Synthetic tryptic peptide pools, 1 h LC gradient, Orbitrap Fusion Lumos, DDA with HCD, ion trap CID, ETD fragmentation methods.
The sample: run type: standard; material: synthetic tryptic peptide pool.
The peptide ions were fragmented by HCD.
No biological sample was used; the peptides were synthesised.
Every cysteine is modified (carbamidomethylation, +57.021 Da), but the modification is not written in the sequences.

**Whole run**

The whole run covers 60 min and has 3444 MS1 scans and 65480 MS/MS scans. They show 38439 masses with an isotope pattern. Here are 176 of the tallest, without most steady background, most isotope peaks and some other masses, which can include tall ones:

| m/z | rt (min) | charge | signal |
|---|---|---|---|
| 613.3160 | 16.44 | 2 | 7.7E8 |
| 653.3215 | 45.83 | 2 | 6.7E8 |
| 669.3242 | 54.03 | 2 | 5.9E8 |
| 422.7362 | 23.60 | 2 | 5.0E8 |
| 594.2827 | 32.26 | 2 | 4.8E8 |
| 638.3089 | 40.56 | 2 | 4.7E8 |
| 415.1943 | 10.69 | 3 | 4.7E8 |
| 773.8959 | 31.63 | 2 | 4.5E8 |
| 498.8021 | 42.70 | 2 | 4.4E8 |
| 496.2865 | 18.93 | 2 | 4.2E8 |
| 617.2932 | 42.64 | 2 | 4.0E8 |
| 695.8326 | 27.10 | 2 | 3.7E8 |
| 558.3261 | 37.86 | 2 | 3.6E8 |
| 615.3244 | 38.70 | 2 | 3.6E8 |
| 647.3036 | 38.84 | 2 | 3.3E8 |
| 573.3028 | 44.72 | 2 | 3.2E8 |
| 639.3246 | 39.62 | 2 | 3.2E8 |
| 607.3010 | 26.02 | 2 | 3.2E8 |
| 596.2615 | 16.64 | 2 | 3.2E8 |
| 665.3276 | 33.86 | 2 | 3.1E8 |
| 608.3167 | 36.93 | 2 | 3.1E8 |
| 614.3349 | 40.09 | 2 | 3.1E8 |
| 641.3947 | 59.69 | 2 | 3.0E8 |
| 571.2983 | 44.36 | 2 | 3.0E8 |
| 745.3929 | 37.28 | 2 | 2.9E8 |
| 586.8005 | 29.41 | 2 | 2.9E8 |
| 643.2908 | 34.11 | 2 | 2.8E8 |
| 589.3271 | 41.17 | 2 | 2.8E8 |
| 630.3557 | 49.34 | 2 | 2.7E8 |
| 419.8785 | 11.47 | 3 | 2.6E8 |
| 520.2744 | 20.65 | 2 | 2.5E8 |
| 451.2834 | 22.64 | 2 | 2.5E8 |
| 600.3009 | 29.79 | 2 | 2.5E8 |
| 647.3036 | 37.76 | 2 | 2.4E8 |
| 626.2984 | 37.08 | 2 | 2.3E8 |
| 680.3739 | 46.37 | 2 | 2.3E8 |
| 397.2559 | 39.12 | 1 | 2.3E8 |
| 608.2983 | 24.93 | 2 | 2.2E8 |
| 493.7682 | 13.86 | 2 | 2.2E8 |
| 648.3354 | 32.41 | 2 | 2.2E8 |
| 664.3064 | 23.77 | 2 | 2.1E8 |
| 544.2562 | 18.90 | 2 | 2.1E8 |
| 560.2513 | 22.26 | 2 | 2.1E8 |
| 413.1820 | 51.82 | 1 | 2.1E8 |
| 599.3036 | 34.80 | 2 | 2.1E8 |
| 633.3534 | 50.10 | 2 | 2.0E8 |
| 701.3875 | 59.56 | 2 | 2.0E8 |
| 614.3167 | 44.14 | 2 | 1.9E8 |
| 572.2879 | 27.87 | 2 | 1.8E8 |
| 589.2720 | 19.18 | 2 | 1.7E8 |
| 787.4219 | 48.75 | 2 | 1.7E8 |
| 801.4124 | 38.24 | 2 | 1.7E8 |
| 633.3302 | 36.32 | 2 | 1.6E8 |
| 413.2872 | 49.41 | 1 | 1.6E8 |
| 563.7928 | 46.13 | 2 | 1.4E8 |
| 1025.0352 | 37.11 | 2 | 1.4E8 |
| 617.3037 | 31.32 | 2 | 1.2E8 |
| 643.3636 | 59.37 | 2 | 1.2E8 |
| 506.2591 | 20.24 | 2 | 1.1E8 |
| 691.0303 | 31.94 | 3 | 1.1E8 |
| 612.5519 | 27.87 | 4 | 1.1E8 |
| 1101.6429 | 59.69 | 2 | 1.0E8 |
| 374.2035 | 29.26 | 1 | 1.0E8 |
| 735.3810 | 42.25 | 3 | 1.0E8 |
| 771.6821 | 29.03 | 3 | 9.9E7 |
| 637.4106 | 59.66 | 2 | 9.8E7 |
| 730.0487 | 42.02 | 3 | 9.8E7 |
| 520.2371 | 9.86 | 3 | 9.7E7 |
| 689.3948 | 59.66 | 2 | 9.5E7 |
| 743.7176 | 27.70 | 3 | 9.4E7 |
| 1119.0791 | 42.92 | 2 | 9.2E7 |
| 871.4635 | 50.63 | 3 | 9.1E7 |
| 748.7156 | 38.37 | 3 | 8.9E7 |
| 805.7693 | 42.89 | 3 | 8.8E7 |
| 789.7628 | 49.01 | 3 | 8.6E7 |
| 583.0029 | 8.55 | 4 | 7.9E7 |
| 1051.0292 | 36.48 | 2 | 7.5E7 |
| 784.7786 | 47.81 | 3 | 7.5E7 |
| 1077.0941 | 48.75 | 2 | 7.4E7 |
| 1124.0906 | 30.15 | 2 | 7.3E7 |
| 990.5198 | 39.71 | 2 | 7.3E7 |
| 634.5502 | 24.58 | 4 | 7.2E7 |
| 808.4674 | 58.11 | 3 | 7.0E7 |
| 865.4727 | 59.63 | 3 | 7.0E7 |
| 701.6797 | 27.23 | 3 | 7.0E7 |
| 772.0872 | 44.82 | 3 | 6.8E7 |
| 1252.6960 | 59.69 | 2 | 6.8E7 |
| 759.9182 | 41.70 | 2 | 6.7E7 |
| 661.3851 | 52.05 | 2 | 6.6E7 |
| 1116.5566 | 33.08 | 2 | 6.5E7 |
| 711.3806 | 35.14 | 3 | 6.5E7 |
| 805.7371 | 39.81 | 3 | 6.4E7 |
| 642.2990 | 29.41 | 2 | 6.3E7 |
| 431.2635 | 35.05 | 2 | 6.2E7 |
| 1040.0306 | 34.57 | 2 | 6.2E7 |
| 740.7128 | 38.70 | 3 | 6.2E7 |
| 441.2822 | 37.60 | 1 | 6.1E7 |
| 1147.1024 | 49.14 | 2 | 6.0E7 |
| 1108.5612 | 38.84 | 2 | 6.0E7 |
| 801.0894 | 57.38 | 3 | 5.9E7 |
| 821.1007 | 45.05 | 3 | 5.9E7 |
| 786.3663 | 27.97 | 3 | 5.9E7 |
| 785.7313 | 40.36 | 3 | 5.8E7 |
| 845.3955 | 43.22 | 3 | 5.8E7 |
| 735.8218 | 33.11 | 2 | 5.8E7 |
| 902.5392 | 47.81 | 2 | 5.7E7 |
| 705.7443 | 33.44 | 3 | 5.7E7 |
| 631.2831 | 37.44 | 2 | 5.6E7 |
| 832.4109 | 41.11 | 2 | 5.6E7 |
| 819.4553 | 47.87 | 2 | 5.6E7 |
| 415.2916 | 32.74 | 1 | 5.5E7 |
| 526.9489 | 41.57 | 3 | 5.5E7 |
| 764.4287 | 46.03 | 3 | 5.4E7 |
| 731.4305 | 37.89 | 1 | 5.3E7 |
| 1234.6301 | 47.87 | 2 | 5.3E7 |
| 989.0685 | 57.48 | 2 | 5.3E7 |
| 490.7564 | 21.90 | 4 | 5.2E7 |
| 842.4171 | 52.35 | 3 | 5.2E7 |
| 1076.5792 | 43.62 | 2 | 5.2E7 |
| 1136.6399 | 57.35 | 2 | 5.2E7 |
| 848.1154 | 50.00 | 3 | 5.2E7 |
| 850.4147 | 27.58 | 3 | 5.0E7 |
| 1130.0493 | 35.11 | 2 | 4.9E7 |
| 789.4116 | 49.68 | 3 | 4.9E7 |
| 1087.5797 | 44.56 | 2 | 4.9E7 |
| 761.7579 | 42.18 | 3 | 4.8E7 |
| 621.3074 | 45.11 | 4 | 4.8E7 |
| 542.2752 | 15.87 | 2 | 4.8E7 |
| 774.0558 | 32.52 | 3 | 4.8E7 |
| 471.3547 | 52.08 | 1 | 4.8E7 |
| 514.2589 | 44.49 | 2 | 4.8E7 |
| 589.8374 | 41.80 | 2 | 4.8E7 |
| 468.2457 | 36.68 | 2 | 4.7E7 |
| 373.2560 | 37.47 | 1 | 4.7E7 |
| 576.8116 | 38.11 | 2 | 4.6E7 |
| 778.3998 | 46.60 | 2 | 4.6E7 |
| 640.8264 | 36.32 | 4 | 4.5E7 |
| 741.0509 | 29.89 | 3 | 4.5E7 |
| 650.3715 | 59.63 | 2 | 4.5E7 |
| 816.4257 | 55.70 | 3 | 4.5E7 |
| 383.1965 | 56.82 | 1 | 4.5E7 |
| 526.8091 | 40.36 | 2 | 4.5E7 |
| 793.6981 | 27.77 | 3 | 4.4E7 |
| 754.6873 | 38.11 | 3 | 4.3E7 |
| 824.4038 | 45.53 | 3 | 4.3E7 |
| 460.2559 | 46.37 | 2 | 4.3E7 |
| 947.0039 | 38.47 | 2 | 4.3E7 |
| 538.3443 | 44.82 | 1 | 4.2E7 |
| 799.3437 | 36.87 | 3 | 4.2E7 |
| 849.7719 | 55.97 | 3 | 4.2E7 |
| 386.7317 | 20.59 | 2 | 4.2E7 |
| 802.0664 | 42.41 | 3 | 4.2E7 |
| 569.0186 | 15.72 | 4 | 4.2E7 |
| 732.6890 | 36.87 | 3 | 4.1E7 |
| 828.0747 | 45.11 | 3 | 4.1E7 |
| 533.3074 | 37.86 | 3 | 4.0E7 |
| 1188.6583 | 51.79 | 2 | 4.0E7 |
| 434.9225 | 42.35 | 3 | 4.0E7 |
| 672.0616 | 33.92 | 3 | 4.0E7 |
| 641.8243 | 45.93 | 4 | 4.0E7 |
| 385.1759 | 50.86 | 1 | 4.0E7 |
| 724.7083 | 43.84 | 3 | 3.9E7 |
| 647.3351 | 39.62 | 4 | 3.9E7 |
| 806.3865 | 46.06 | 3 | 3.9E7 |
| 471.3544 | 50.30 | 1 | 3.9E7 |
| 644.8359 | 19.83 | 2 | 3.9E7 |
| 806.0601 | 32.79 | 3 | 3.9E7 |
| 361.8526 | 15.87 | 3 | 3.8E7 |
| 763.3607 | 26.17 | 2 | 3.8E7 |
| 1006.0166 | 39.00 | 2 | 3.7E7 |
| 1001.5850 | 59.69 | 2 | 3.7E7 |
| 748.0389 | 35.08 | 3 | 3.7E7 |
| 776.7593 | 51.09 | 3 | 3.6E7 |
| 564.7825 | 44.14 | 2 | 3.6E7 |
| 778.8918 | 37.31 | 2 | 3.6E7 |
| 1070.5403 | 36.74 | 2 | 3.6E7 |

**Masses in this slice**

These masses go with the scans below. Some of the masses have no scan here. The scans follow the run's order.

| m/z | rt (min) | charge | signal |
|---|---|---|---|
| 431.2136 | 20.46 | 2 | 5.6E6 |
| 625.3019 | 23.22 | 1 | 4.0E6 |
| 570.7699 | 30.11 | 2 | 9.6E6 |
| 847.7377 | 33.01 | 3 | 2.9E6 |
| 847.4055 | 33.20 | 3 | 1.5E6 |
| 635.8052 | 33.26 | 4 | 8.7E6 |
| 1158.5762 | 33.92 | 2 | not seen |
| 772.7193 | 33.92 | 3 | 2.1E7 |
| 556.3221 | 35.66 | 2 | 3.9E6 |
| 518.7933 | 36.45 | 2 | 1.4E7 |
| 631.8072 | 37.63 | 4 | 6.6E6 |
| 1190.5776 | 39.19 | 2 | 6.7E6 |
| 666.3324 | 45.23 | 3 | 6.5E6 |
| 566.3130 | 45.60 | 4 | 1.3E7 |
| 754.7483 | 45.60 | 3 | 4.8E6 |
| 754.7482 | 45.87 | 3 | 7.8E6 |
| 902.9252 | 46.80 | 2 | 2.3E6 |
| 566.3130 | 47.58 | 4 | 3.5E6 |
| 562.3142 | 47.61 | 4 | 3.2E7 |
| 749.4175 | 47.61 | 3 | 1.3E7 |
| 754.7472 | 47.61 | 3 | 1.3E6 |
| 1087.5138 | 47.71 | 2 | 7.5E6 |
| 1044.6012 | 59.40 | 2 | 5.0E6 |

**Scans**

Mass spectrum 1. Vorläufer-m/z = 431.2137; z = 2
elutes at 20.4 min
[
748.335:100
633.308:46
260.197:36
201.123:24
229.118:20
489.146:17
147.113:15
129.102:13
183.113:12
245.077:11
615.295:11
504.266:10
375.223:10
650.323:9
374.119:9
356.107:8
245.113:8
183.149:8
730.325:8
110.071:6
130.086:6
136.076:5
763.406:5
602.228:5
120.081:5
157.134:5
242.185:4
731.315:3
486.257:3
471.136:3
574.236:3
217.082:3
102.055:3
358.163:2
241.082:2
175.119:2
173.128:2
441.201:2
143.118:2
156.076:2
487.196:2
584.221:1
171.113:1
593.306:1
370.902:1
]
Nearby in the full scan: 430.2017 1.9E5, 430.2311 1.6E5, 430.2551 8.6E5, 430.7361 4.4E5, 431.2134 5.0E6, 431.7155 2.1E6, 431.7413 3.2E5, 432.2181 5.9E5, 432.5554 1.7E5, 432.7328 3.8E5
Candidate: LDEEDLK (0.99)
What each peak is:
748.335: y6+
633.308: y5+
260.197: y2+
201.123: a2+
229.118: b2+
489.146: internal-DEED
147.113: y1+
129.102: y1-H2O+
245.077: internal-DE
615.295: y5-H2O+
504.266: y4+
375.223: y3+
374.119: internal-DEE
356.107: internal-DEE-H2O
730.325: y6-H2O+
130.086: y1-NH3+
602.228: b5+
242.185: y2-H2O+
731.315: y6-NH3+
486.257: y4-H2O+
574.236: a5+
217.082: internal-DE-CO
102.055: imm(E)
358.163: b3+
487.196: internal-EEDL
584.221: b5-H2O+

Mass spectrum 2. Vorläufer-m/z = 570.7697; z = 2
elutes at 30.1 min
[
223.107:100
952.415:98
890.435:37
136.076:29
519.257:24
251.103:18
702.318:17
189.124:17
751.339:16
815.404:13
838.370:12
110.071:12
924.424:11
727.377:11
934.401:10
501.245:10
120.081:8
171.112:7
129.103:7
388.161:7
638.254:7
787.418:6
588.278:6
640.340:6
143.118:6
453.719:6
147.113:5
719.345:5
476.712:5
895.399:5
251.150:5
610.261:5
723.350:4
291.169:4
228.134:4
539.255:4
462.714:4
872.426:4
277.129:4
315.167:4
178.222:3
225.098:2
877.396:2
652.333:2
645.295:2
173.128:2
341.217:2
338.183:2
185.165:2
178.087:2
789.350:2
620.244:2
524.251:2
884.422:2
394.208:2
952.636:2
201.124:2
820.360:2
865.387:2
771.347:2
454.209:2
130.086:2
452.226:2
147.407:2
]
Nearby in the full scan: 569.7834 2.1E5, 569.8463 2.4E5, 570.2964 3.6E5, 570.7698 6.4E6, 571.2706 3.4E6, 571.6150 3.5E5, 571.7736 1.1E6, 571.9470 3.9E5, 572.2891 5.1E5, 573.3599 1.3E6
Candidate: SYYSHLSGGLG (0.99)
What each peak is:
223.107: a2+
952.415: b9+
890.435: y9+
136.076: imm(Y)
251.103: b2+
189.124: y2+
751.339: b6+
838.370: b7+
110.071: imm(H)
924.424: a9+
727.377: y8+
934.401: b9-H2O+
501.245: internal-YSHL
171.112: y2-H2O+
388.161: internal-YSH
638.254: b5+
640.340: y7+
476.712: b9++
895.399: b8+
251.150: internal-HL
610.261: a5+
723.350: a6+
228.134: y3-H2O+
872.426: y9-H2O+
315.167: internal-LSGG
225.098: internal-SH
877.396: b8-H2O+
173.128: internal-LS-CO
338.183: internal-SHL
620.244: b5-H2O+
524.251: b10-H2O++
201.124: internal-LS
820.360: b7-H2O+

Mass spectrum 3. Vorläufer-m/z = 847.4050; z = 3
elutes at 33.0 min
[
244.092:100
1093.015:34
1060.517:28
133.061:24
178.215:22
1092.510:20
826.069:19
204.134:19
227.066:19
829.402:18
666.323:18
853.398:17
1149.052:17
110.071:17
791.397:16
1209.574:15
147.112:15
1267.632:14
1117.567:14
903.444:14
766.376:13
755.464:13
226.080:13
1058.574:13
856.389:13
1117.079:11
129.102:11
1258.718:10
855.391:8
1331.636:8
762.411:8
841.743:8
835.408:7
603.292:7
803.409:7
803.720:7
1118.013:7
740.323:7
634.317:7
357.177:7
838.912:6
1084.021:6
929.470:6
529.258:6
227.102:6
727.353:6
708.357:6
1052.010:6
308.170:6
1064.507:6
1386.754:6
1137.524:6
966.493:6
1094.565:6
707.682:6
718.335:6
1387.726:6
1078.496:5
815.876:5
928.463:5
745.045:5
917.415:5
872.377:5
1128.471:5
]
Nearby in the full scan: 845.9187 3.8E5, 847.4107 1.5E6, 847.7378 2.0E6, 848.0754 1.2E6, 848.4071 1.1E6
Candidate: DQLGSSFHSHLPELHM(+15.99)FQTQGK (0.99)
What each peak is:
244.092: b2+
1093.015: y19++ M+1
1060.517: y19-CH4SO++
1092.510: y19++
826.069: precursor-CH4SO+++
204.134: y2+
227.066: b2-NH3+
666.323: y11++
1149.052: y20++
110.071: imm(H)
791.397: y13++
1209.574: b11+
147.112: y1+
1267.632: y11-CH4SO+
903.444: y15++
766.376: b14-NH3++
226.080: b2-H2O+
129.102: y1-H2O+
855.391: y7+
1331.636: y11+
841.743: precursor-NH3+++
634.317: y11-CH4SO++
357.177: b3+
1084.021: y19-NH3++
227.102: internal-PE
708.357: y6+
718.335: b13++
1078.496: b10-H2O+
928.463: y8-CH4SO+
872.377: b8+

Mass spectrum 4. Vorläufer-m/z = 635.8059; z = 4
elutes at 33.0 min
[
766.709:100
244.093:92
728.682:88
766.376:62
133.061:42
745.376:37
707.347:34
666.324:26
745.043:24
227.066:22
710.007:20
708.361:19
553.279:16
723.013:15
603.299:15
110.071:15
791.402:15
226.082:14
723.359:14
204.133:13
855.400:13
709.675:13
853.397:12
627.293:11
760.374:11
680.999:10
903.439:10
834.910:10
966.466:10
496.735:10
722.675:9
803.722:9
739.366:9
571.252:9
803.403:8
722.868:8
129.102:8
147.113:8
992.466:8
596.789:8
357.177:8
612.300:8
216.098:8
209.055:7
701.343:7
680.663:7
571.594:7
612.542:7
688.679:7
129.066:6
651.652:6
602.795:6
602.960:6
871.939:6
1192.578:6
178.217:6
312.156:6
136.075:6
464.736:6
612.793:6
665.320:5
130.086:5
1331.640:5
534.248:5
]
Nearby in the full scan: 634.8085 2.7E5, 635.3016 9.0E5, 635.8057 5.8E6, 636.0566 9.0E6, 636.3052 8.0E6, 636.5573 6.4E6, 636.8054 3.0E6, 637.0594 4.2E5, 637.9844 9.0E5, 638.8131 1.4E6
The same neutral mass as scan 3, at another charge and at about the same time. Shared peaks include that scan's y1+, y2+, y6+, y7+, y11+, y11++, y13++ and y15++.
Candidate: DQLGSSFHSHLPELHM(+15.99)FQTQGK (0.99)
What each peak is:
766.709: y20+++ M+1
244.093: b2+
728.682: y19+++
766.376: y20+++
666.324: y11++
227.066: b2-NH3+
710.007: y18+++ M+1
708.361: y6+
553.279: y9++
110.071: imm(H)
791.402: y13++
226.082: b2-H2O+
723.359: y12++ M+1
204.133: y2+
855.400: y7+
709.675: y18+++
680.999: y17+++ M+1
903.439: y15++
834.910: y14++
496.735: y8++
722.868: y12++
129.102: y1-H2O+
147.113: y1+
992.466: y8+
357.177: b3+
216.098: a2+
680.663: y17+++
651.652: y16+++
464.736: y8-CH4SO++
130.086: y1-NH3+
1331.640: y11+

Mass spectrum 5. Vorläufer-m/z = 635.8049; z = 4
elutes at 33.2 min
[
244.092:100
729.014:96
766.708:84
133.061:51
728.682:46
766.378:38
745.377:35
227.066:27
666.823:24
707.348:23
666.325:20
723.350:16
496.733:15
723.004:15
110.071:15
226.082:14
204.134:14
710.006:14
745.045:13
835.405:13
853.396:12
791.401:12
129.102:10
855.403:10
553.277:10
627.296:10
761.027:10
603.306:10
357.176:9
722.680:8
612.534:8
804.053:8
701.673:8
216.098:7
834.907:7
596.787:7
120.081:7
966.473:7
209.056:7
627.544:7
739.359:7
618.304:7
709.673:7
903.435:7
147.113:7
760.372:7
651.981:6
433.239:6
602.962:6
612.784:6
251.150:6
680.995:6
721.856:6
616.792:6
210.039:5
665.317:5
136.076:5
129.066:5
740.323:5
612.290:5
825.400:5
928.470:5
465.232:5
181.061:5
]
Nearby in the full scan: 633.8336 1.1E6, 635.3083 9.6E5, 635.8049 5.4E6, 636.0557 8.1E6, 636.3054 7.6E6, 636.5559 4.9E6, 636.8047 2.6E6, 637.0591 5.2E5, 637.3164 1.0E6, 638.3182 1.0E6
The same neutral mass as scan 3, in a different charge state and at about the same time. Recurring here: that scan's b2+, b3+, y1+, y2+, y7+, y11++, y13++ and y15++.
Candidate: DQLGSSFHSHLPELHM(+15.99)FQTQGK (0.99)
What each peak is:
244.092: b2+
729.014: y19+++ M+1
766.708: y20+++ M+1
728.682: y19+++
766.378: y20+++
227.066: b2-NH3+
666.823: y11++ M+1
666.325: y11++
496.733: y8++
110.071: imm(H)
226.082: b2-H2O+
204.134: y2+
710.006: y18+++ M+1
835.405: y14++ M+1
791.401: y13++
129.102: y1-H2O+
855.403: y7+
553.277: y9++
357.176: b3+
216.098: a2+
834.907: y14++
120.081: imm(F)
709.673: y18+++
903.435: y15++
147.113: y1+
433.239: y4+
928.470: y8-CH4SO+

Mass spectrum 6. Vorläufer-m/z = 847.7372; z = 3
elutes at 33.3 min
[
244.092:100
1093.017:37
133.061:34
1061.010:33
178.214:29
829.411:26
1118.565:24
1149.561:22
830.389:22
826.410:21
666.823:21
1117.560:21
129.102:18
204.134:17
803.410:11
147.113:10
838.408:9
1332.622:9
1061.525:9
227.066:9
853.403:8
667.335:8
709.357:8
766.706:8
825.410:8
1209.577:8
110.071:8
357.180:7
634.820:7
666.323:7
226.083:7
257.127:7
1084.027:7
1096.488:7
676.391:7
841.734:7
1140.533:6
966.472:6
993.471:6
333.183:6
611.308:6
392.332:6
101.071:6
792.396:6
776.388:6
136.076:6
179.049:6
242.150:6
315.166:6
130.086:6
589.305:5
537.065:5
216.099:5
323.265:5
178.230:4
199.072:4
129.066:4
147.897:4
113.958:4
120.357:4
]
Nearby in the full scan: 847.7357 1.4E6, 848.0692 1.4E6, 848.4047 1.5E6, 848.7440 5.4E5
Candidate: DQLGSSFHSHLPELHM(+15.99)FQTEGK (0.80); or DQLGSSFHSHLPELHM(+15.99)FQTQ(+0.98)GK (0.10)
More than one peptide fits the precursor and some of the fragments.
What each peak is for the leading candidate:
244.092: b2+
1093.017: y19++
1061.010: y19-CH4SO++
1149.561: y20++
826.410: y14-H2O++
666.823: y11++
1117.560: y20-CH4SO++
129.102: y1-H2O+
204.134: y2+
147.113: y1+
1332.622: y11+
1061.525: y19-CH4SO++ M+1
227.066: b2-NH3+
667.335: y11++ M+1
709.357: y6+
766.706: y20+++
1209.577: b11+
110.071: imm(H)
357.180: b3+
634.820: y11-CH4SO++
226.083: b2-H2O+
1084.027: y19-H2O++
1096.488: b10+
841.734: precursor-H2O+++
1140.533: y20-H2O++
993.471: y8+
333.183: y3+
101.071: imm(Q)
792.396: y7-CH4SO+
242.150: internal-QL
315.166: y3-H2O+
130.086: y1-NH3+
216.099: a2+

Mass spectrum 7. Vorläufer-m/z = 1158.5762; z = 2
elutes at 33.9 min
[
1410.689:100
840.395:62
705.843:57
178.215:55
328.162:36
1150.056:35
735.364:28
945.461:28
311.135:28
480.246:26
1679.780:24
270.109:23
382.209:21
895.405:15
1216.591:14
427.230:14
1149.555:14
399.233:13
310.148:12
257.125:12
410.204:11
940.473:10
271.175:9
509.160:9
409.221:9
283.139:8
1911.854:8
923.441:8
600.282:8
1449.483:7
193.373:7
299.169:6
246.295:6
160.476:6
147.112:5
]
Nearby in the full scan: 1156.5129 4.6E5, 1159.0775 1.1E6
Candidate: QGAAVPLPGDPPHALCPAYQEK (0.90)
What each peak is:
1410.689: y12+
840.395: y15++
705.843: y12++
328.162: b4+
1150.056: precursor-NH3++
735.364: y6+
945.461: y17++
311.135: b4-NH3+
480.246: internal-PLPGD
1679.780: y15+
270.109: internal-PGD
895.405: y7+
1216.591: y10+
427.230: b5+
1149.555: precursor-H2O++
399.233: a5+
310.148: b4-H2O+
257.125: b3+
410.204: b5-NH3+
409.221: b5-H2O+
299.169: internal-GAAV
147.112: y1+

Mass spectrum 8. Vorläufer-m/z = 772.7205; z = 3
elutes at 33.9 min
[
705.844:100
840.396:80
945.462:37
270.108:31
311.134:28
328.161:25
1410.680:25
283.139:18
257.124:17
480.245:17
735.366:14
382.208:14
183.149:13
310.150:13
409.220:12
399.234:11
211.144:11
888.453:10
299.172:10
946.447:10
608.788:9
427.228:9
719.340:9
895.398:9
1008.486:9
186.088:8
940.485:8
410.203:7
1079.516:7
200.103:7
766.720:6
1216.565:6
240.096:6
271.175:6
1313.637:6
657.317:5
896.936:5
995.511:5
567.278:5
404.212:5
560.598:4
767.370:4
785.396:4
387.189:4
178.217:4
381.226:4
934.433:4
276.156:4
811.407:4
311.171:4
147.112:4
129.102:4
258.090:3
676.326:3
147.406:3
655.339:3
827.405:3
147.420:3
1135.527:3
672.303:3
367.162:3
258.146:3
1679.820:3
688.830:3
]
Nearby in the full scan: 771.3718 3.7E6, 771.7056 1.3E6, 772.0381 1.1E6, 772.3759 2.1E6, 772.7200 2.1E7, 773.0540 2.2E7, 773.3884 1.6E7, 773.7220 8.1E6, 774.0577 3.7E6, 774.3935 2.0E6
Same neutral mass as scan 7, in a different charge state and at about the same time. The peaks in common include that scan's y1+, y6+, y7+, y10+, y12+, y12++, y15++ and y17++.
Candidate: QGAAVPLPGDPPHALCPAYQEK (0.99)
What each peak is:
705.844: y12++
840.396: y15++
945.462: y17++
270.108: internal-PGD
311.134: b4-NH3+
328.161: b4+
1410.680: y12+
257.124: b3+
480.245: internal-PLPGD
735.366: y6+
183.149: internal-PL-CO
310.150: b4-H2O+
409.220: b5-H2O+
399.234: a5+
211.144: internal-PL
888.453: b10-H2O+
299.172: internal-GAAV
608.788: y10++
427.228: b5+
895.398: y7+
1008.486: y8+
186.088: b2+
410.203: b5-NH3+
1079.516: y9+
200.103: internal-GAA
766.720: precursor-H2O+++
1216.565: y10+
240.096: b3-NH3+
1313.637: y11+
657.317: y11++
896.936: y16++
567.278: y4+
404.212: y3+
387.189: y3-NH3+
276.156: y2+
147.112: y1+
129.102: y1-H2O+
258.090: internal-CP
676.326: internal-PPHALC
367.162: internal-PGDP
258.146: y2-H2O+

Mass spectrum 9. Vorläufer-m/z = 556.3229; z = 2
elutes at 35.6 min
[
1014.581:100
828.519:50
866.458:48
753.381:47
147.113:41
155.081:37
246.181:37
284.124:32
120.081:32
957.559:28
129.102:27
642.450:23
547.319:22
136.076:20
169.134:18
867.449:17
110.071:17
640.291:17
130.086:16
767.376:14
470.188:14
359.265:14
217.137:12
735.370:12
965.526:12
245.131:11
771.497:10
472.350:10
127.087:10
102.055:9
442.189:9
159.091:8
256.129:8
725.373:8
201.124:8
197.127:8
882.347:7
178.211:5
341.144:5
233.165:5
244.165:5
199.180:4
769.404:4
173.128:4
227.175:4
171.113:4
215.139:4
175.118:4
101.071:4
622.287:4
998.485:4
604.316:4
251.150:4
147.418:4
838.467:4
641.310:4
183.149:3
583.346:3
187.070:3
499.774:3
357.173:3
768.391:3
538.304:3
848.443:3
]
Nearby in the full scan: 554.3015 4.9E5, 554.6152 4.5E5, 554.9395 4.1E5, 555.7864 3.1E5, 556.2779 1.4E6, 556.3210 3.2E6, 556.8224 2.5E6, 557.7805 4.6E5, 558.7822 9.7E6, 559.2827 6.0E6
Candidate: PGEGEGLLIVK (0.99)
What each peak is:
1014.581: y10+
828.519: y8+
866.458: b9+
753.381: b8+
147.113: y1+
155.081: b2+
246.181: y2+
284.124: b3+
957.559: y9+
129.102: y1-H2O+
642.450: y6+
547.319: precursor-H2O++
867.449: b9+ M+1
640.291: b7+
130.086: y1-NH3+
470.188: b5+
359.265: y3+
735.370: b8-H2O+
965.526: b10+
771.497: y7+
472.350: y4+
127.087: a2+
102.055: imm(E)
442.189: a5+
256.129: a3+
725.373: a8+
341.144: b4+
199.180: internal-LL-CO
227.175: internal-LL
171.113: internal-GL
622.287: b7-H2O+
838.467: a9+
187.070: internal-GE
357.173: internal-GEGL
848.443: b9-H2O+

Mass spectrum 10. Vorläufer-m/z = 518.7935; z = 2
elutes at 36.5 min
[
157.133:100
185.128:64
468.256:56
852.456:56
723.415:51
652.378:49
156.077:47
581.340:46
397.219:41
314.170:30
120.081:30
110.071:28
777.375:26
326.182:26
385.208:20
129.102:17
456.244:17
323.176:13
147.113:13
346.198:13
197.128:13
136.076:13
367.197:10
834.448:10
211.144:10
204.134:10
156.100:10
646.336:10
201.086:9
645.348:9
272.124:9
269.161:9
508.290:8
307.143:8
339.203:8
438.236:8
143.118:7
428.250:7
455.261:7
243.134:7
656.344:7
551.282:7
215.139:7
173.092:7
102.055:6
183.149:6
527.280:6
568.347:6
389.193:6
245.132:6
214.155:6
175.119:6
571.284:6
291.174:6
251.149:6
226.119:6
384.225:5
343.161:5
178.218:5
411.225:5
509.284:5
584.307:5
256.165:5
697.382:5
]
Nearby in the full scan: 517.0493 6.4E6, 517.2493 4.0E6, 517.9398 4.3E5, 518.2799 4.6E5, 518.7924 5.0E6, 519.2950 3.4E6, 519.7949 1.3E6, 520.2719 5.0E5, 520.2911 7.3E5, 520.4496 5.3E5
Candidate: ALEAALAAGLH (0.99)
What each peak is:
157.133: a2+
185.128: b2+
468.256: y5+
852.456: y9+
723.415: y8+
652.378: y7+
156.077: y1+
581.340: y6+
397.219: y4+
314.170: b3+
110.071: imm(H)
326.182: y3+
385.208: b4+
456.244: b5+
367.197: b4-H2O+
834.448: y9-H2O+
201.086: internal-EA
272.124: internal-EAA
269.161: y2+
438.236: b5-H2O+
428.250: a5+
243.134: internal-LE
215.139: internal-LE-CO
173.092: internal-EA-CO
102.055: imm(E)
291.174: y6++
251.149: y2-H2O+
256.165: internal-AAL

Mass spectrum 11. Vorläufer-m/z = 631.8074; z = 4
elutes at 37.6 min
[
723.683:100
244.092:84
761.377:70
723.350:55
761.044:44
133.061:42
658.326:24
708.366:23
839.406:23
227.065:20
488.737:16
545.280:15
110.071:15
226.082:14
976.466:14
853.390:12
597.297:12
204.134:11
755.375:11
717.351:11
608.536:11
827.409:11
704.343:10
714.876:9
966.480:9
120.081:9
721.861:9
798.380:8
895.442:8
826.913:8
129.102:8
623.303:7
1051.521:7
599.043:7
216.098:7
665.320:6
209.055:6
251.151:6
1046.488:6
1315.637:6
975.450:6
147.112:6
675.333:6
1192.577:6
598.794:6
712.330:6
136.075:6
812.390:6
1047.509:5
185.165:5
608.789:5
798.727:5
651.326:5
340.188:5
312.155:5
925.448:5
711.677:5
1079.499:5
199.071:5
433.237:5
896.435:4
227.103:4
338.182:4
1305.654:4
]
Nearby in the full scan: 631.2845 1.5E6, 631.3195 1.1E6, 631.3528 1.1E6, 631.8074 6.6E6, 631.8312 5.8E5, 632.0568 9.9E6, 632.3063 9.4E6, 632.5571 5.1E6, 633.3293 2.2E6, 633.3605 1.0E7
Relative to scan 5, this peptide measures about 15.99 Da lighter. The peaks in common include that scan's b2+, y1+, y2+ and y4+. Shifted by that mass, divided by the ion's charge: scan 5's y7+ to 839.406, y8++ to 488.737, y9++ to 545.280, y11++ to 658.326, y14++ to 826.913.
Candidate: DQLGSSFHSHLPELHMFQTQGK (0.99)
What each peak is:
723.683: y19+++ M+1
244.092: b2+
761.377: y20+++ M+1
723.350: y19+++
761.044: y20+++
658.326: y11++
708.366: y6+
839.406: y7+
227.065: b2-NH3+
488.737: y8++
545.280: y9++
110.071: imm(H)
226.082: b2-H2O+
976.466: y8+
597.297: y15+++
204.134: y2+
827.409: y14++ M+1
704.343: y18+++
120.081: imm(F)
895.442: y15++
826.913: y14++
129.102: y1-H2O+
216.098: a2+
251.151: internal-HL
1046.488: b18++
1315.637: y11+
147.112: y1+
675.333: y17+++
340.188: internal-LPE
433.237: y4+
227.103: internal-PE
338.182: internal-SHL

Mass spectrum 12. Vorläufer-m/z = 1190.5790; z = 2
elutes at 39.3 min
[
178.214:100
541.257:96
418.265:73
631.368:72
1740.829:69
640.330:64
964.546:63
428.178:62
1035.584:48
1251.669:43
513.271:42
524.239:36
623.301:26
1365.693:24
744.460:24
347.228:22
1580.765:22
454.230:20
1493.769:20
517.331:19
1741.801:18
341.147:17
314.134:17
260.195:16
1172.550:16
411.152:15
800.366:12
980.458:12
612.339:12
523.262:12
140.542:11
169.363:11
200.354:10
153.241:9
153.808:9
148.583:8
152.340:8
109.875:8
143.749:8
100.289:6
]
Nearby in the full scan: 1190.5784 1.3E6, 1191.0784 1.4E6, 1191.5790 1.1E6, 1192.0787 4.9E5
Candidate: SPENLVCSQNSEAGYINVASLK (0.99)
What each peak is:
541.257: b5+
418.265: y4+
631.368: y6+
1740.829: y16+
640.330: b6+
964.546: y9+
428.178: b4+
1035.584: y10+
1251.669: y12+
513.271: a5+
524.239: b5-NH3+
623.301: b6-NH3+
1365.693: y13+
744.460: y7+
347.228: y3+
1580.765: y15+
454.230: internal-PENL
1493.769: y14+
517.331: y5+
341.147: internal-PEN
314.134: b3+
260.195: y2+
411.152: b4-NH3+
800.366: b7+
612.339: a6+
523.262: b5-H2O+

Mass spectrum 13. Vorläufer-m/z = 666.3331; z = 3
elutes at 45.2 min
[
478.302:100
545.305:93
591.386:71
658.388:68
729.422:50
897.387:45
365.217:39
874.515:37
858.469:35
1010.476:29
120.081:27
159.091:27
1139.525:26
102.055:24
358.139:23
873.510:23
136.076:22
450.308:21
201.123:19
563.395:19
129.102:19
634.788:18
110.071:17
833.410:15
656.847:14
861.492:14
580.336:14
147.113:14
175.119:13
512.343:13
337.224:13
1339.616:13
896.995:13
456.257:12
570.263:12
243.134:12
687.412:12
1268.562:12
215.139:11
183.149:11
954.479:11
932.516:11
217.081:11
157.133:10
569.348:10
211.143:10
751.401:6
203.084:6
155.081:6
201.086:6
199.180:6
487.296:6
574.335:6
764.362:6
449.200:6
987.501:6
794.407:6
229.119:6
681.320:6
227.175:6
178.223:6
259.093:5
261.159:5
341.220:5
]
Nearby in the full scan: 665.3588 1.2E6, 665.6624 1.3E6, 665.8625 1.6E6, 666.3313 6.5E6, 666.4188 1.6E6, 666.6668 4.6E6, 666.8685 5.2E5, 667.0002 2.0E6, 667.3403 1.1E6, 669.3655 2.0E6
Candidate: SELEHSVDLEEALGRLEA (0.99)
What each peak is:
545.305: y5+
658.388: y6+
729.422: y7+
897.387: b8+
365.217: y7++
858.469: y8+
1010.476: b9+
1139.525: b10+
102.055: imm(E)
201.123: internal-DL-CO
634.788: b11++
110.071: imm(H)
833.410: b15++
1339.616: b12+
456.257: internal-GRLE
570.263: b10++
243.134: internal-EL
1268.562: b11+
215.139: internal-EL-CO
954.479: b17++
217.081: b2+
201.086: y2-H2O+
764.362: b7-H2O+
449.200: b8++
987.501: y9+
229.119: internal-DL
259.093: internal-EE

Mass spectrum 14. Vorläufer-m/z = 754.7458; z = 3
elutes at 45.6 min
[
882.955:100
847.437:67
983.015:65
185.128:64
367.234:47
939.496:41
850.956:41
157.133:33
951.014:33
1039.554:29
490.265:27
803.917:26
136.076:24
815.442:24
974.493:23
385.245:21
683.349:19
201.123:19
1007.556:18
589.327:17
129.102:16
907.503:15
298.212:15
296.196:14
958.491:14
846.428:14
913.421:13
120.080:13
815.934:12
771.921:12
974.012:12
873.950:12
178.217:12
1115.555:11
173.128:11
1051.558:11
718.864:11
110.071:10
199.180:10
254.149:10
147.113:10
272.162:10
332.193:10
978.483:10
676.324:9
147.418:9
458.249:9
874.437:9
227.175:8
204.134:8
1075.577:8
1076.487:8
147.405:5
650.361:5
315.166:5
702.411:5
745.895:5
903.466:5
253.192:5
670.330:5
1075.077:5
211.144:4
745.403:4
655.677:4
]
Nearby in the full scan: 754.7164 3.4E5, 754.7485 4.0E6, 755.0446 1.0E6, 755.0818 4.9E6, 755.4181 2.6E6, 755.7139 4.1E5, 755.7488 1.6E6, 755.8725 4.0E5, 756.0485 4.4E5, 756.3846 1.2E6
Candidate: LALSIASGLAHLHM(+15.99)EIVGTQGK (0.99)
What each peak is:
882.955: y17++
847.437: y16++
983.015: y19++
185.128: b2+
367.234: b4-H2O+
939.496: y18++
850.956: y17-CH4SO++
157.133: a2+
951.014: y19-CH4SO++
1039.554: y20++
490.265: y5+
803.917: y15++
815.442: y16-CH4SO++
974.493: y19-NH3++
385.245: b4+
683.349: y12++
201.123: internal-LS
1007.556: y20-CH4SO++
589.327: y6+
129.102: y1-H2O+
907.503: y18-CH4SO++
298.212: b3+
815.934: y16-CH4SO++ M+1
771.921: y15-CH4SO++
974.012: y19-H2O++
873.950: y17-H2O++
1115.555: y10+
173.128: internal-LS-CO
1051.558: y10-CH4SO+
718.864: y13++
110.071: imm(H)
254.149: internal-ALS-H2O
147.113: y1+
272.162: internal-ALS
332.193: y3+
978.483: y9+
874.437: y17-NH3++
204.134: y2+
1075.577: y21++ M+1
315.166: y3-NH3+
702.411: y7+
1075.077: y21++
655.677: y19+++

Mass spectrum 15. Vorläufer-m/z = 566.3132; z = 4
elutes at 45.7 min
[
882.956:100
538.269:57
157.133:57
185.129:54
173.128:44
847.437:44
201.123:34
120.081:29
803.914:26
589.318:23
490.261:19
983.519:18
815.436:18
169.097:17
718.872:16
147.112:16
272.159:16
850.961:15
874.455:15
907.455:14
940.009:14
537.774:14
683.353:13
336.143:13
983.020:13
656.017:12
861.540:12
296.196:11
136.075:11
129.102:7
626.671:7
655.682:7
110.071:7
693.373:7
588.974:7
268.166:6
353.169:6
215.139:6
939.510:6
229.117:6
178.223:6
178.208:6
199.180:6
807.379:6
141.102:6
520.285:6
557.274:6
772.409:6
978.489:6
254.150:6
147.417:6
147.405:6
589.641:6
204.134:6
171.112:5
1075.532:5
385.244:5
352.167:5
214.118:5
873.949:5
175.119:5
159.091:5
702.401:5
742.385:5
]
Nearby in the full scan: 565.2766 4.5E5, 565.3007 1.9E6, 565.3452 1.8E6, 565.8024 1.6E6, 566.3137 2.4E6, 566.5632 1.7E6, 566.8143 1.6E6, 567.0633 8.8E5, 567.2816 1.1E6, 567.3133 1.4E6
Same neutral mass as scan 14, in a different charge state and at about the same time. Shared peaks include scan 14's y12++, y13++, y15++, y16++, y17++, y18++, y19++ and y19+++.
Candidate: LALSIASGLAHLHM(+15.99)EIVGTQGK (0.99)
What each peak is:
882.956: y17++
157.133: a2+
185.129: b2+
173.128: internal-LS-CO
847.437: y16++
201.123: internal-LS
803.914: y15++
589.318: y6+
490.261: y5+
983.519: y19++ M+1
815.436: y16-CH4SO++
718.872: y13++
147.112: y1+
272.159: internal-ALS
850.961: y17-CH4SO++
874.455: y17-NH3++
940.009: y18++ M+1
683.353: y12++
983.020: y19++
656.017: y19+++ M+1
129.102: y1-H2O+
626.671: y18+++
655.682: y19+++
110.071: imm(H)
693.373: y20+++
588.974: y17+++
939.510: y18++
520.285: y20++++
978.489: y9+
254.150: internal-ALS-H2O
204.134: y2+
171.112: internal-GL
385.244: b4+
873.949: y17-H2O++
702.401: y7+

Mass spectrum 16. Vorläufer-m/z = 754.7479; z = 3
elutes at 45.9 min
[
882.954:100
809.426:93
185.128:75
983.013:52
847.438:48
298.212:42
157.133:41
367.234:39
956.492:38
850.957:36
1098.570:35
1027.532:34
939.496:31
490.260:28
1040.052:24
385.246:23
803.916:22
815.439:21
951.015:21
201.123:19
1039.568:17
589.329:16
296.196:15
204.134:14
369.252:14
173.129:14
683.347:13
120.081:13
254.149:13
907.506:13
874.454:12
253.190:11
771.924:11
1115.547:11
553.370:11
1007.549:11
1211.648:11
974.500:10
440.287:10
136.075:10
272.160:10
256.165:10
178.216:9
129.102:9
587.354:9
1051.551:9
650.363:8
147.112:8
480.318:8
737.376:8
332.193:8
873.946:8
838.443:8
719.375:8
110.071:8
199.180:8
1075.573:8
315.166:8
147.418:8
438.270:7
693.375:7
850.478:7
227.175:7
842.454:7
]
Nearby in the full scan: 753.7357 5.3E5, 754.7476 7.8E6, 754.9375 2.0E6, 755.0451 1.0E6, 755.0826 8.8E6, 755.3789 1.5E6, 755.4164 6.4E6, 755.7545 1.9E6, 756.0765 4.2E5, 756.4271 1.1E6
The same neutral mass as scan 15, in a different charge state and at about the same time. Recurring here: scan 15's y6+, y12++, y15++, y16++, y17++, y18++, y19++ and y20+++.
Candidate: LALSIASGLAHLHM(+15.99)EIVGTQGK (0.99)
What each peak is:
882.954: y17++
185.128: b2+
983.013: y19++
847.438: y16++
298.212: b3+
157.133: a2+
367.234: b4-H2O+
850.957: y17-CH4SO++
939.496: y18++
490.260: y5+
385.246: b4+
803.916: y15++
815.439: y16-CH4SO++
951.015: y19-CH4SO++
201.123: internal-LS
589.329: y6+
204.134: y2+
173.129: internal-LS-CO
683.347: y12++
254.149: internal-ALS-H2O
907.506: y18-CH4SO++
874.454: y17-H2O++ M+1
771.924: y15-CH4SO++
1115.547: y10+
974.500: y19-NH3++
272.160: internal-ALS
129.102: y1-H2O+
1051.551: y10-CH4SO+
147.112: y1+
480.318: b5-H2O+
332.193: y3+
873.946: y17-H2O++
110.071: imm(H)
315.166: y3-NH3+
693.375: y20+++

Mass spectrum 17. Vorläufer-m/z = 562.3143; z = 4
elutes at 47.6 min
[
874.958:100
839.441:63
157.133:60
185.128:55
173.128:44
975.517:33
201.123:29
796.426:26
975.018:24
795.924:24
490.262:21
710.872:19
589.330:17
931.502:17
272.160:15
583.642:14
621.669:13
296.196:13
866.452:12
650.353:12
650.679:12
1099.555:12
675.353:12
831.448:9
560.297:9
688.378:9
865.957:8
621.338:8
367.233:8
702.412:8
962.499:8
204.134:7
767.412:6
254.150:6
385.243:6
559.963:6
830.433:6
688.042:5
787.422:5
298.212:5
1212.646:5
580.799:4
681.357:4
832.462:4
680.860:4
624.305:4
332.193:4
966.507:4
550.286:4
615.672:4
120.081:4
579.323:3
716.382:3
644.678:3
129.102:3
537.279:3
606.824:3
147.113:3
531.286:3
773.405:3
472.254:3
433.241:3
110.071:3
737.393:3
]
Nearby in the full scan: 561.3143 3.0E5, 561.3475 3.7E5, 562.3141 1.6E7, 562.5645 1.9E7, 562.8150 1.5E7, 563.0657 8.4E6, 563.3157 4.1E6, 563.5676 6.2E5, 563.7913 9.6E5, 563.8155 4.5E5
Against scan 14, the neutral mass is about 15.99 Da lighter. Shared peaks include that scan's b3+, b4+, y1+, y2+, y3+, y5+, y6+ and y7+. Shifted by that mass, divided by the ion's charge: that scan's y9+ to 962.499, y10+ to 1099.555, y12++ to 675.353, y13++ to 710.872, y15++ to 795.924.
Candidate: LALSIASGLAHLHMEIVGTQGK (0.99)
What each peak is:
874.958: y17++
839.441: y16++
157.133: a2+
185.128: b2+
173.128: internal-LS-CO
975.517: y19++ M+1
201.123: internal-LS
796.426: y15++ M+1
975.018: y19++
795.924: y15++
490.262: y5+
710.872: y13++
589.330: y6+
931.502: y18++
272.160: internal-ALS
583.642: y17+++
621.669: y18+++ M+1
866.452: y17-NH3++
650.353: y19+++
650.679: y19+++ M+1
1099.555: y10+
675.353: y12++
560.297: y16+++ M+1
688.378: y20+++ M+1
865.957: y17-H2O++
621.338: y18+++
367.233: b4-H2O+
702.412: y7+
962.499: y9+
204.134: y2+
767.412: y14++
254.150: internal-ALS-H2O
385.243: b4+
559.963: y16+++
830.433: y16-H2O++
688.042: y20+++
298.212: b3+
1212.646: y11+
332.193: y3+
966.507: y19-NH3++
550.286: y10++
129.102: y1-H2O+
606.824: y11++
147.113: y1+
472.254: y5-H2O+
433.241: y4+
110.071: imm(H)

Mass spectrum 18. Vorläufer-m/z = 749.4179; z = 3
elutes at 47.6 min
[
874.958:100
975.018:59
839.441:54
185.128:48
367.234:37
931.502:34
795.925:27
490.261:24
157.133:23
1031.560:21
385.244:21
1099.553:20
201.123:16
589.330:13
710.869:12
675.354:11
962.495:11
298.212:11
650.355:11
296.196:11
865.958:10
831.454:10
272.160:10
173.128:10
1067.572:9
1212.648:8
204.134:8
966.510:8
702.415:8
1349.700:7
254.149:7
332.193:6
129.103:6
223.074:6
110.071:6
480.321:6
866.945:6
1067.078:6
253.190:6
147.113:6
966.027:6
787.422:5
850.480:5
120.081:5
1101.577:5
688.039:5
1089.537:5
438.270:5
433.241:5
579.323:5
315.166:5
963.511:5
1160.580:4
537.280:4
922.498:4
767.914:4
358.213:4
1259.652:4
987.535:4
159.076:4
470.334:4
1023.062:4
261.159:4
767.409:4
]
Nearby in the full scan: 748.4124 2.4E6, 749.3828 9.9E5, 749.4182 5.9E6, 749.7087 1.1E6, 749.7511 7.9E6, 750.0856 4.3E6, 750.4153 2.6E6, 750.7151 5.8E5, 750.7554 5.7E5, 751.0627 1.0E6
The same neutral mass as scan 17, in a different charge state and at about the same time. Shared peaks include scan 17's y14++, y15++, y16++, y17++, y18++, y19++, y19+++ and y20+++.
Candidate: LALSIASGLAHLHMEIVGTQGK (0.99)
What each peak is:
874.958: y17++
975.018: y19++
839.441: y16++
185.128: b2+
367.234: b4-H2O+
931.502: y18++
795.925: y15++
490.261: y5+
157.133: a2+
1031.560: y20++
385.244: b4+
1099.553: y10+
201.123: internal-LS
589.330: y6+
710.869: y13++
675.354: y12++
962.495: y9+
298.212: b3+
650.355: y19+++
865.958: y17-H2O++
831.454: y8+
272.160: internal-ALS
173.128: internal-LS-CO
1067.572: y21++ M+1
1212.648: y11+
204.134: y2+
966.510: y19-NH3++
702.415: y7+
1349.700: y12+
254.149: internal-ALS-H2O
332.193: y3+
129.103: y1-H2O+
110.071: imm(H)
480.321: b5-H2O+
1067.078: y21++
147.113: y1+
688.039: y20+++
433.241: y4+
315.166: y3-NH3+
963.511: y9+ M+1
922.498: y18-H2O++
767.914: y14++ M+1
159.076: internal-AS
767.409: y14++

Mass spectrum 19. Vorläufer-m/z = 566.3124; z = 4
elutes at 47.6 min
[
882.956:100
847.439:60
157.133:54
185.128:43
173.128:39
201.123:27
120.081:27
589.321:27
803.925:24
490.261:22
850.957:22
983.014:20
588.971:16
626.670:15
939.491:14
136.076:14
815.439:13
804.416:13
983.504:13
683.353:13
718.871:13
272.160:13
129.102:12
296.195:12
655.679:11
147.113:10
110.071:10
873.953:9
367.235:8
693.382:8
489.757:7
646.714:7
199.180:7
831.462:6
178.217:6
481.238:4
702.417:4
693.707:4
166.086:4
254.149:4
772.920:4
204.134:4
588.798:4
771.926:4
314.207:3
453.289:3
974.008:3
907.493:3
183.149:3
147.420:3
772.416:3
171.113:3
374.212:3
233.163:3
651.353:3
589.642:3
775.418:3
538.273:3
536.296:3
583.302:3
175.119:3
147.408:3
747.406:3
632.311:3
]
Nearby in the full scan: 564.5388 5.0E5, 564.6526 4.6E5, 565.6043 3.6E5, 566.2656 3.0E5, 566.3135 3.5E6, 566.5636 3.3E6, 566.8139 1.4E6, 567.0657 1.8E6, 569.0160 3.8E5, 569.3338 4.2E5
The same neutral mass as scan 16, in a different charge state, but 2 min later. The peaks in common include scan 16's y6+, y12++, y15++, y16++, y17++, y18++, y19++ and y20+++.
Candidate: LALSIASGLAHLHM(+15.99)EIVGTQGK (0.99)
What each peak is:
882.956: y17++
847.439: y16++
157.133: a2+
185.128: b2+
173.128: internal-LS-CO
201.123: internal-LS
589.321: y6+
803.925: y15++
490.261: y5+
850.957: y17-CH4SO++
983.014: y19++
588.971: y17+++
626.670: y18+++
939.491: y18++
815.439: y16-CH4SO++
804.416: y15++ M+1
983.504: y19++ M+1
683.353: y12++
718.871: y13++
272.160: internal-ALS
129.102: y1-H2O+
296.195: internal-LSI-H2O
655.679: y19+++
147.113: y1+
110.071: imm(H)
873.953: y17-H2O++
367.235: b4-H2O+
693.382: y20+++
489.757: y9++
831.462: y8+
481.238: y9-NH3++
702.417: y7+
693.707: y20+++ M+1
254.149: internal-ALS-H2O
772.920: y15-CH4SO++ M+2
204.134: y2+
771.926: y15-CH4SO++
314.207: internal-LSI
974.008: y19-H2O++
907.493: y18-CH4SO++
772.416: y15-CH4SO++ M+1
171.113: internal-GL
651.353: y12-CH4SO++
775.418: y14++

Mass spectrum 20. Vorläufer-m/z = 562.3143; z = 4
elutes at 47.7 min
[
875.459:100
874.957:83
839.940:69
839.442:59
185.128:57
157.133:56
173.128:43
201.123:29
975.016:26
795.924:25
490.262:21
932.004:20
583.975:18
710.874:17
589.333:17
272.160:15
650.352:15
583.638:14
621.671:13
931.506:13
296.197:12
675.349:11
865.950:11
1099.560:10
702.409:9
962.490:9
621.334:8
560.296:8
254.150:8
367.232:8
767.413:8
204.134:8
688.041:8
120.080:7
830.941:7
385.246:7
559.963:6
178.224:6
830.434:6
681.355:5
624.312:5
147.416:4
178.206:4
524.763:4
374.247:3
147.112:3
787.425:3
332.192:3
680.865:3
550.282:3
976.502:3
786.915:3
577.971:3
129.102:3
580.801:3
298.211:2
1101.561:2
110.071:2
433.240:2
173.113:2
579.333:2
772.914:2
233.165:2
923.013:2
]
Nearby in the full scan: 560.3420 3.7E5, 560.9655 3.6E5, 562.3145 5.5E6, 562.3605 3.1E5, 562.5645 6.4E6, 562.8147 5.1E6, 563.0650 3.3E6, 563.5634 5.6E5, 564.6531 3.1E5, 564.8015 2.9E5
The same precursor as scan 17 and at about the same time. Shared peaks include that scan's y16+++, y17++, y17+++, y18++, y18+++, y19++, y19+++ and y20+++.
Candidate: LALSIASGLAHLHMEIVGTQGK (0.99)
What each peak is:
875.459: y17++ M+1
874.957: y17++
839.940: y16++ M+1
839.442: y16++
185.128: b2+
157.133: a2+
173.128: internal-LS-CO
201.123: internal-LS
975.016: y19++
795.924: y15++
490.262: y5+
932.004: y18++ M+1
583.975: y17+++ M+1
710.874: y13++
589.333: y6+
272.160: internal-ALS
650.352: y19+++
583.638: y17+++
621.671: y18+++ M+1
931.506: y18++
675.349: y12++
865.950: y17-H2O++
1099.560: y10+
702.409: y7+
962.490: y9+
621.334: y18+++
560.296: y16+++ M+1
254.150: internal-ALS-H2O
367.232: b4-H2O+
767.413: y14++
204.134: y2+
688.041: y20+++
830.941: y16-H2O++ M+1
385.246: b4+
559.963: y16+++
830.434: y16-H2O++
147.112: y1+
787.425: y15-H2O++ M+1
332.192: y3+
550.282: y10++
786.915: y15-H2O++
129.102: y1-H2O+
298.211: b3+
110.071: imm(H)
433.240: y4+
772.914: b15++

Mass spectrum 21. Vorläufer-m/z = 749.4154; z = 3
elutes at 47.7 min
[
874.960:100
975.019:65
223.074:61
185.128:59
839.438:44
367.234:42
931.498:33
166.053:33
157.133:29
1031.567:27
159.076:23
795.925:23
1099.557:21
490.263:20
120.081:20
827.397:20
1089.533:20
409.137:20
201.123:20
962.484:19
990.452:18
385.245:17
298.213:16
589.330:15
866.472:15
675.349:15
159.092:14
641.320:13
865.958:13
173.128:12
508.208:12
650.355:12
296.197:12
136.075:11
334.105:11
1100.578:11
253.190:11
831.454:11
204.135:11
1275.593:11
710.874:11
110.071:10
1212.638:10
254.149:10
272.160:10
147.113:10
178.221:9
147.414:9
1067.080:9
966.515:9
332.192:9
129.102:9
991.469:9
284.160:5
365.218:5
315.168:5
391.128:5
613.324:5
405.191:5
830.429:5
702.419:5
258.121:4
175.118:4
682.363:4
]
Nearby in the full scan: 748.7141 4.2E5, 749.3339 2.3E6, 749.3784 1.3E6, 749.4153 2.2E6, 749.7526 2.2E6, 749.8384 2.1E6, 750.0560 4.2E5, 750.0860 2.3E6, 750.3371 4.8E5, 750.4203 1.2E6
Same neutral mass as scan 17, at another charge and at about the same time. Recurring here: scan 17's y12++, y13++, y15++, y16++, y17++, y18++, y19++ and y19+++.
Candidate: LALSIASGLAHLHMEIVGTQGK (0.99)
What each peak is:
874.960: y17++
975.019: y19++
185.128: b2+
839.438: y16++
367.234: b4-H2O+
931.498: y18++
157.133: a2+
1031.567: y20++
159.076: internal-AS
795.925: y15++
1099.557: y10+
490.263: y5+
201.123: internal-LS
385.245: b4+
298.213: b3+
589.330: y6+
866.472: y17-H2O++ M+1
675.349: y12++
865.958: y17-H2O++
173.128: internal-LS-CO
650.355: y19+++
1100.578: y10+ M+1
831.454: y8+
204.135: y2+
710.874: y13++
110.071: imm(H)
1212.638: y11+
254.149: internal-ALS-H2O
272.160: internal-ALS
147.113: y1+
1067.080: y21++
966.515: y19-NH3++
332.192: y3+
129.102: y1-H2O+
315.168: y3-NH3+
830.429: y16-H2O++
702.419: y7+

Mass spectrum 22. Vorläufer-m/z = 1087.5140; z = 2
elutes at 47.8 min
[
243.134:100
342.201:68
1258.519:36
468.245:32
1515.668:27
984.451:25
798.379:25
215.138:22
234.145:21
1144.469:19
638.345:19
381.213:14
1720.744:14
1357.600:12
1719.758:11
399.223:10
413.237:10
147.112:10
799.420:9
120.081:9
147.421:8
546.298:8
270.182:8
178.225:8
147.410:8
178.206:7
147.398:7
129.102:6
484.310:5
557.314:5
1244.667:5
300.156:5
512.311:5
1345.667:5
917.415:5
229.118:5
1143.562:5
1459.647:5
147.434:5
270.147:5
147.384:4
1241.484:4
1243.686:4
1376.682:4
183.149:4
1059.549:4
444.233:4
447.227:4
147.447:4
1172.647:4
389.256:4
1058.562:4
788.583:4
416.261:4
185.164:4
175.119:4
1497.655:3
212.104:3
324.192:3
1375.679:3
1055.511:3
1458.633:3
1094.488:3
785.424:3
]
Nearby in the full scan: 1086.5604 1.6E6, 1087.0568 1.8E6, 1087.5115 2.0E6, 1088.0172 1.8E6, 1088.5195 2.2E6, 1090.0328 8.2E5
Candidate: IEVLGFGTVNCGECGLSFSK (0.99)
What each peak is:
243.134: b2+
342.201: b3+
1258.519: y11+
468.245: y4+
1515.668: y14+
984.451: y9+
798.379: y7+
215.138: a2+
234.145: y2+
1144.469: y10+
638.345: y6+
381.213: y3+
1720.744: y16+ M+1
1357.600: y12+
1719.758: y16+
399.223: internal-EVLG
147.112: y1+
120.081: imm(F)
270.182: internal-VLG
129.102: y1-H2O+
484.310: a5+
512.311: b5+
229.118: internal-EV
1459.647: y13+ M+1
1241.484: y11-NH3+
1497.655: y14-H2O+
324.192: b3-H2O+
1458.633: y13+

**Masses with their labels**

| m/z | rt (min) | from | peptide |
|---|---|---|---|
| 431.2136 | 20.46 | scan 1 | LDEEDLK |
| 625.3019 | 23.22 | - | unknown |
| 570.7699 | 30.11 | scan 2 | SYYSHLSGGLG |
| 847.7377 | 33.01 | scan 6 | DQLGSSFHSHLPELHM(+15.99)FQTEGK (uncertain) |
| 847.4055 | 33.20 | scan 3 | DQLGSSFHSHLPELHM(+15.99)FQTQGK |
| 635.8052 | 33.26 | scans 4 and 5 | DQLGSSFHSHLPELHM(+15.99)FQTQGK |
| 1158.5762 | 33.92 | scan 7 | QGAAVPLPGDPPHALCPAYQEK |
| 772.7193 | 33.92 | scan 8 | QGAAVPLPGDPPHALCPAYQEK |
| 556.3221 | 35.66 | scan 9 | PGEGEGLLIVK |
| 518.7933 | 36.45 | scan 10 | ALEAALAAGLH |
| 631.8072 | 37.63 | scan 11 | DQLGSSFHSHLPELHMFQTQGK |
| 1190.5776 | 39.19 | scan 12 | SPENLVCSQNSEAGYINVASLK |
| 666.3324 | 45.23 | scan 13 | SELEHSVDLEEALGRLEA |
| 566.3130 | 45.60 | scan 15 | LALSIASGLAHLHM(+15.99)EIVGTQGK |
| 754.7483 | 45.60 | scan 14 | LALSIASGLAHLHM(+15.99)EIVGTQGK |
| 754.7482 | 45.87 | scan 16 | LALSIASGLAHLHM(+15.99)EIVGTQGK |
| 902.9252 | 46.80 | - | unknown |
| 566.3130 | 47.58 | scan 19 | LALSIASGLAHLHM(+15.99)EIVGTQGK |
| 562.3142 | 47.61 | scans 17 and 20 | LALSIASGLAHLHMEIVGTQGK |
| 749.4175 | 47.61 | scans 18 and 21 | LALSIASGLAHLHMEIVGTQGK |
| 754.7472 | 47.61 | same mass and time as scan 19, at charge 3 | LALSIASGLAHLHM(+15.99)EIVGTQGK |
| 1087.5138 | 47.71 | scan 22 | IEVLGFGTVNCGECGLSFSK |
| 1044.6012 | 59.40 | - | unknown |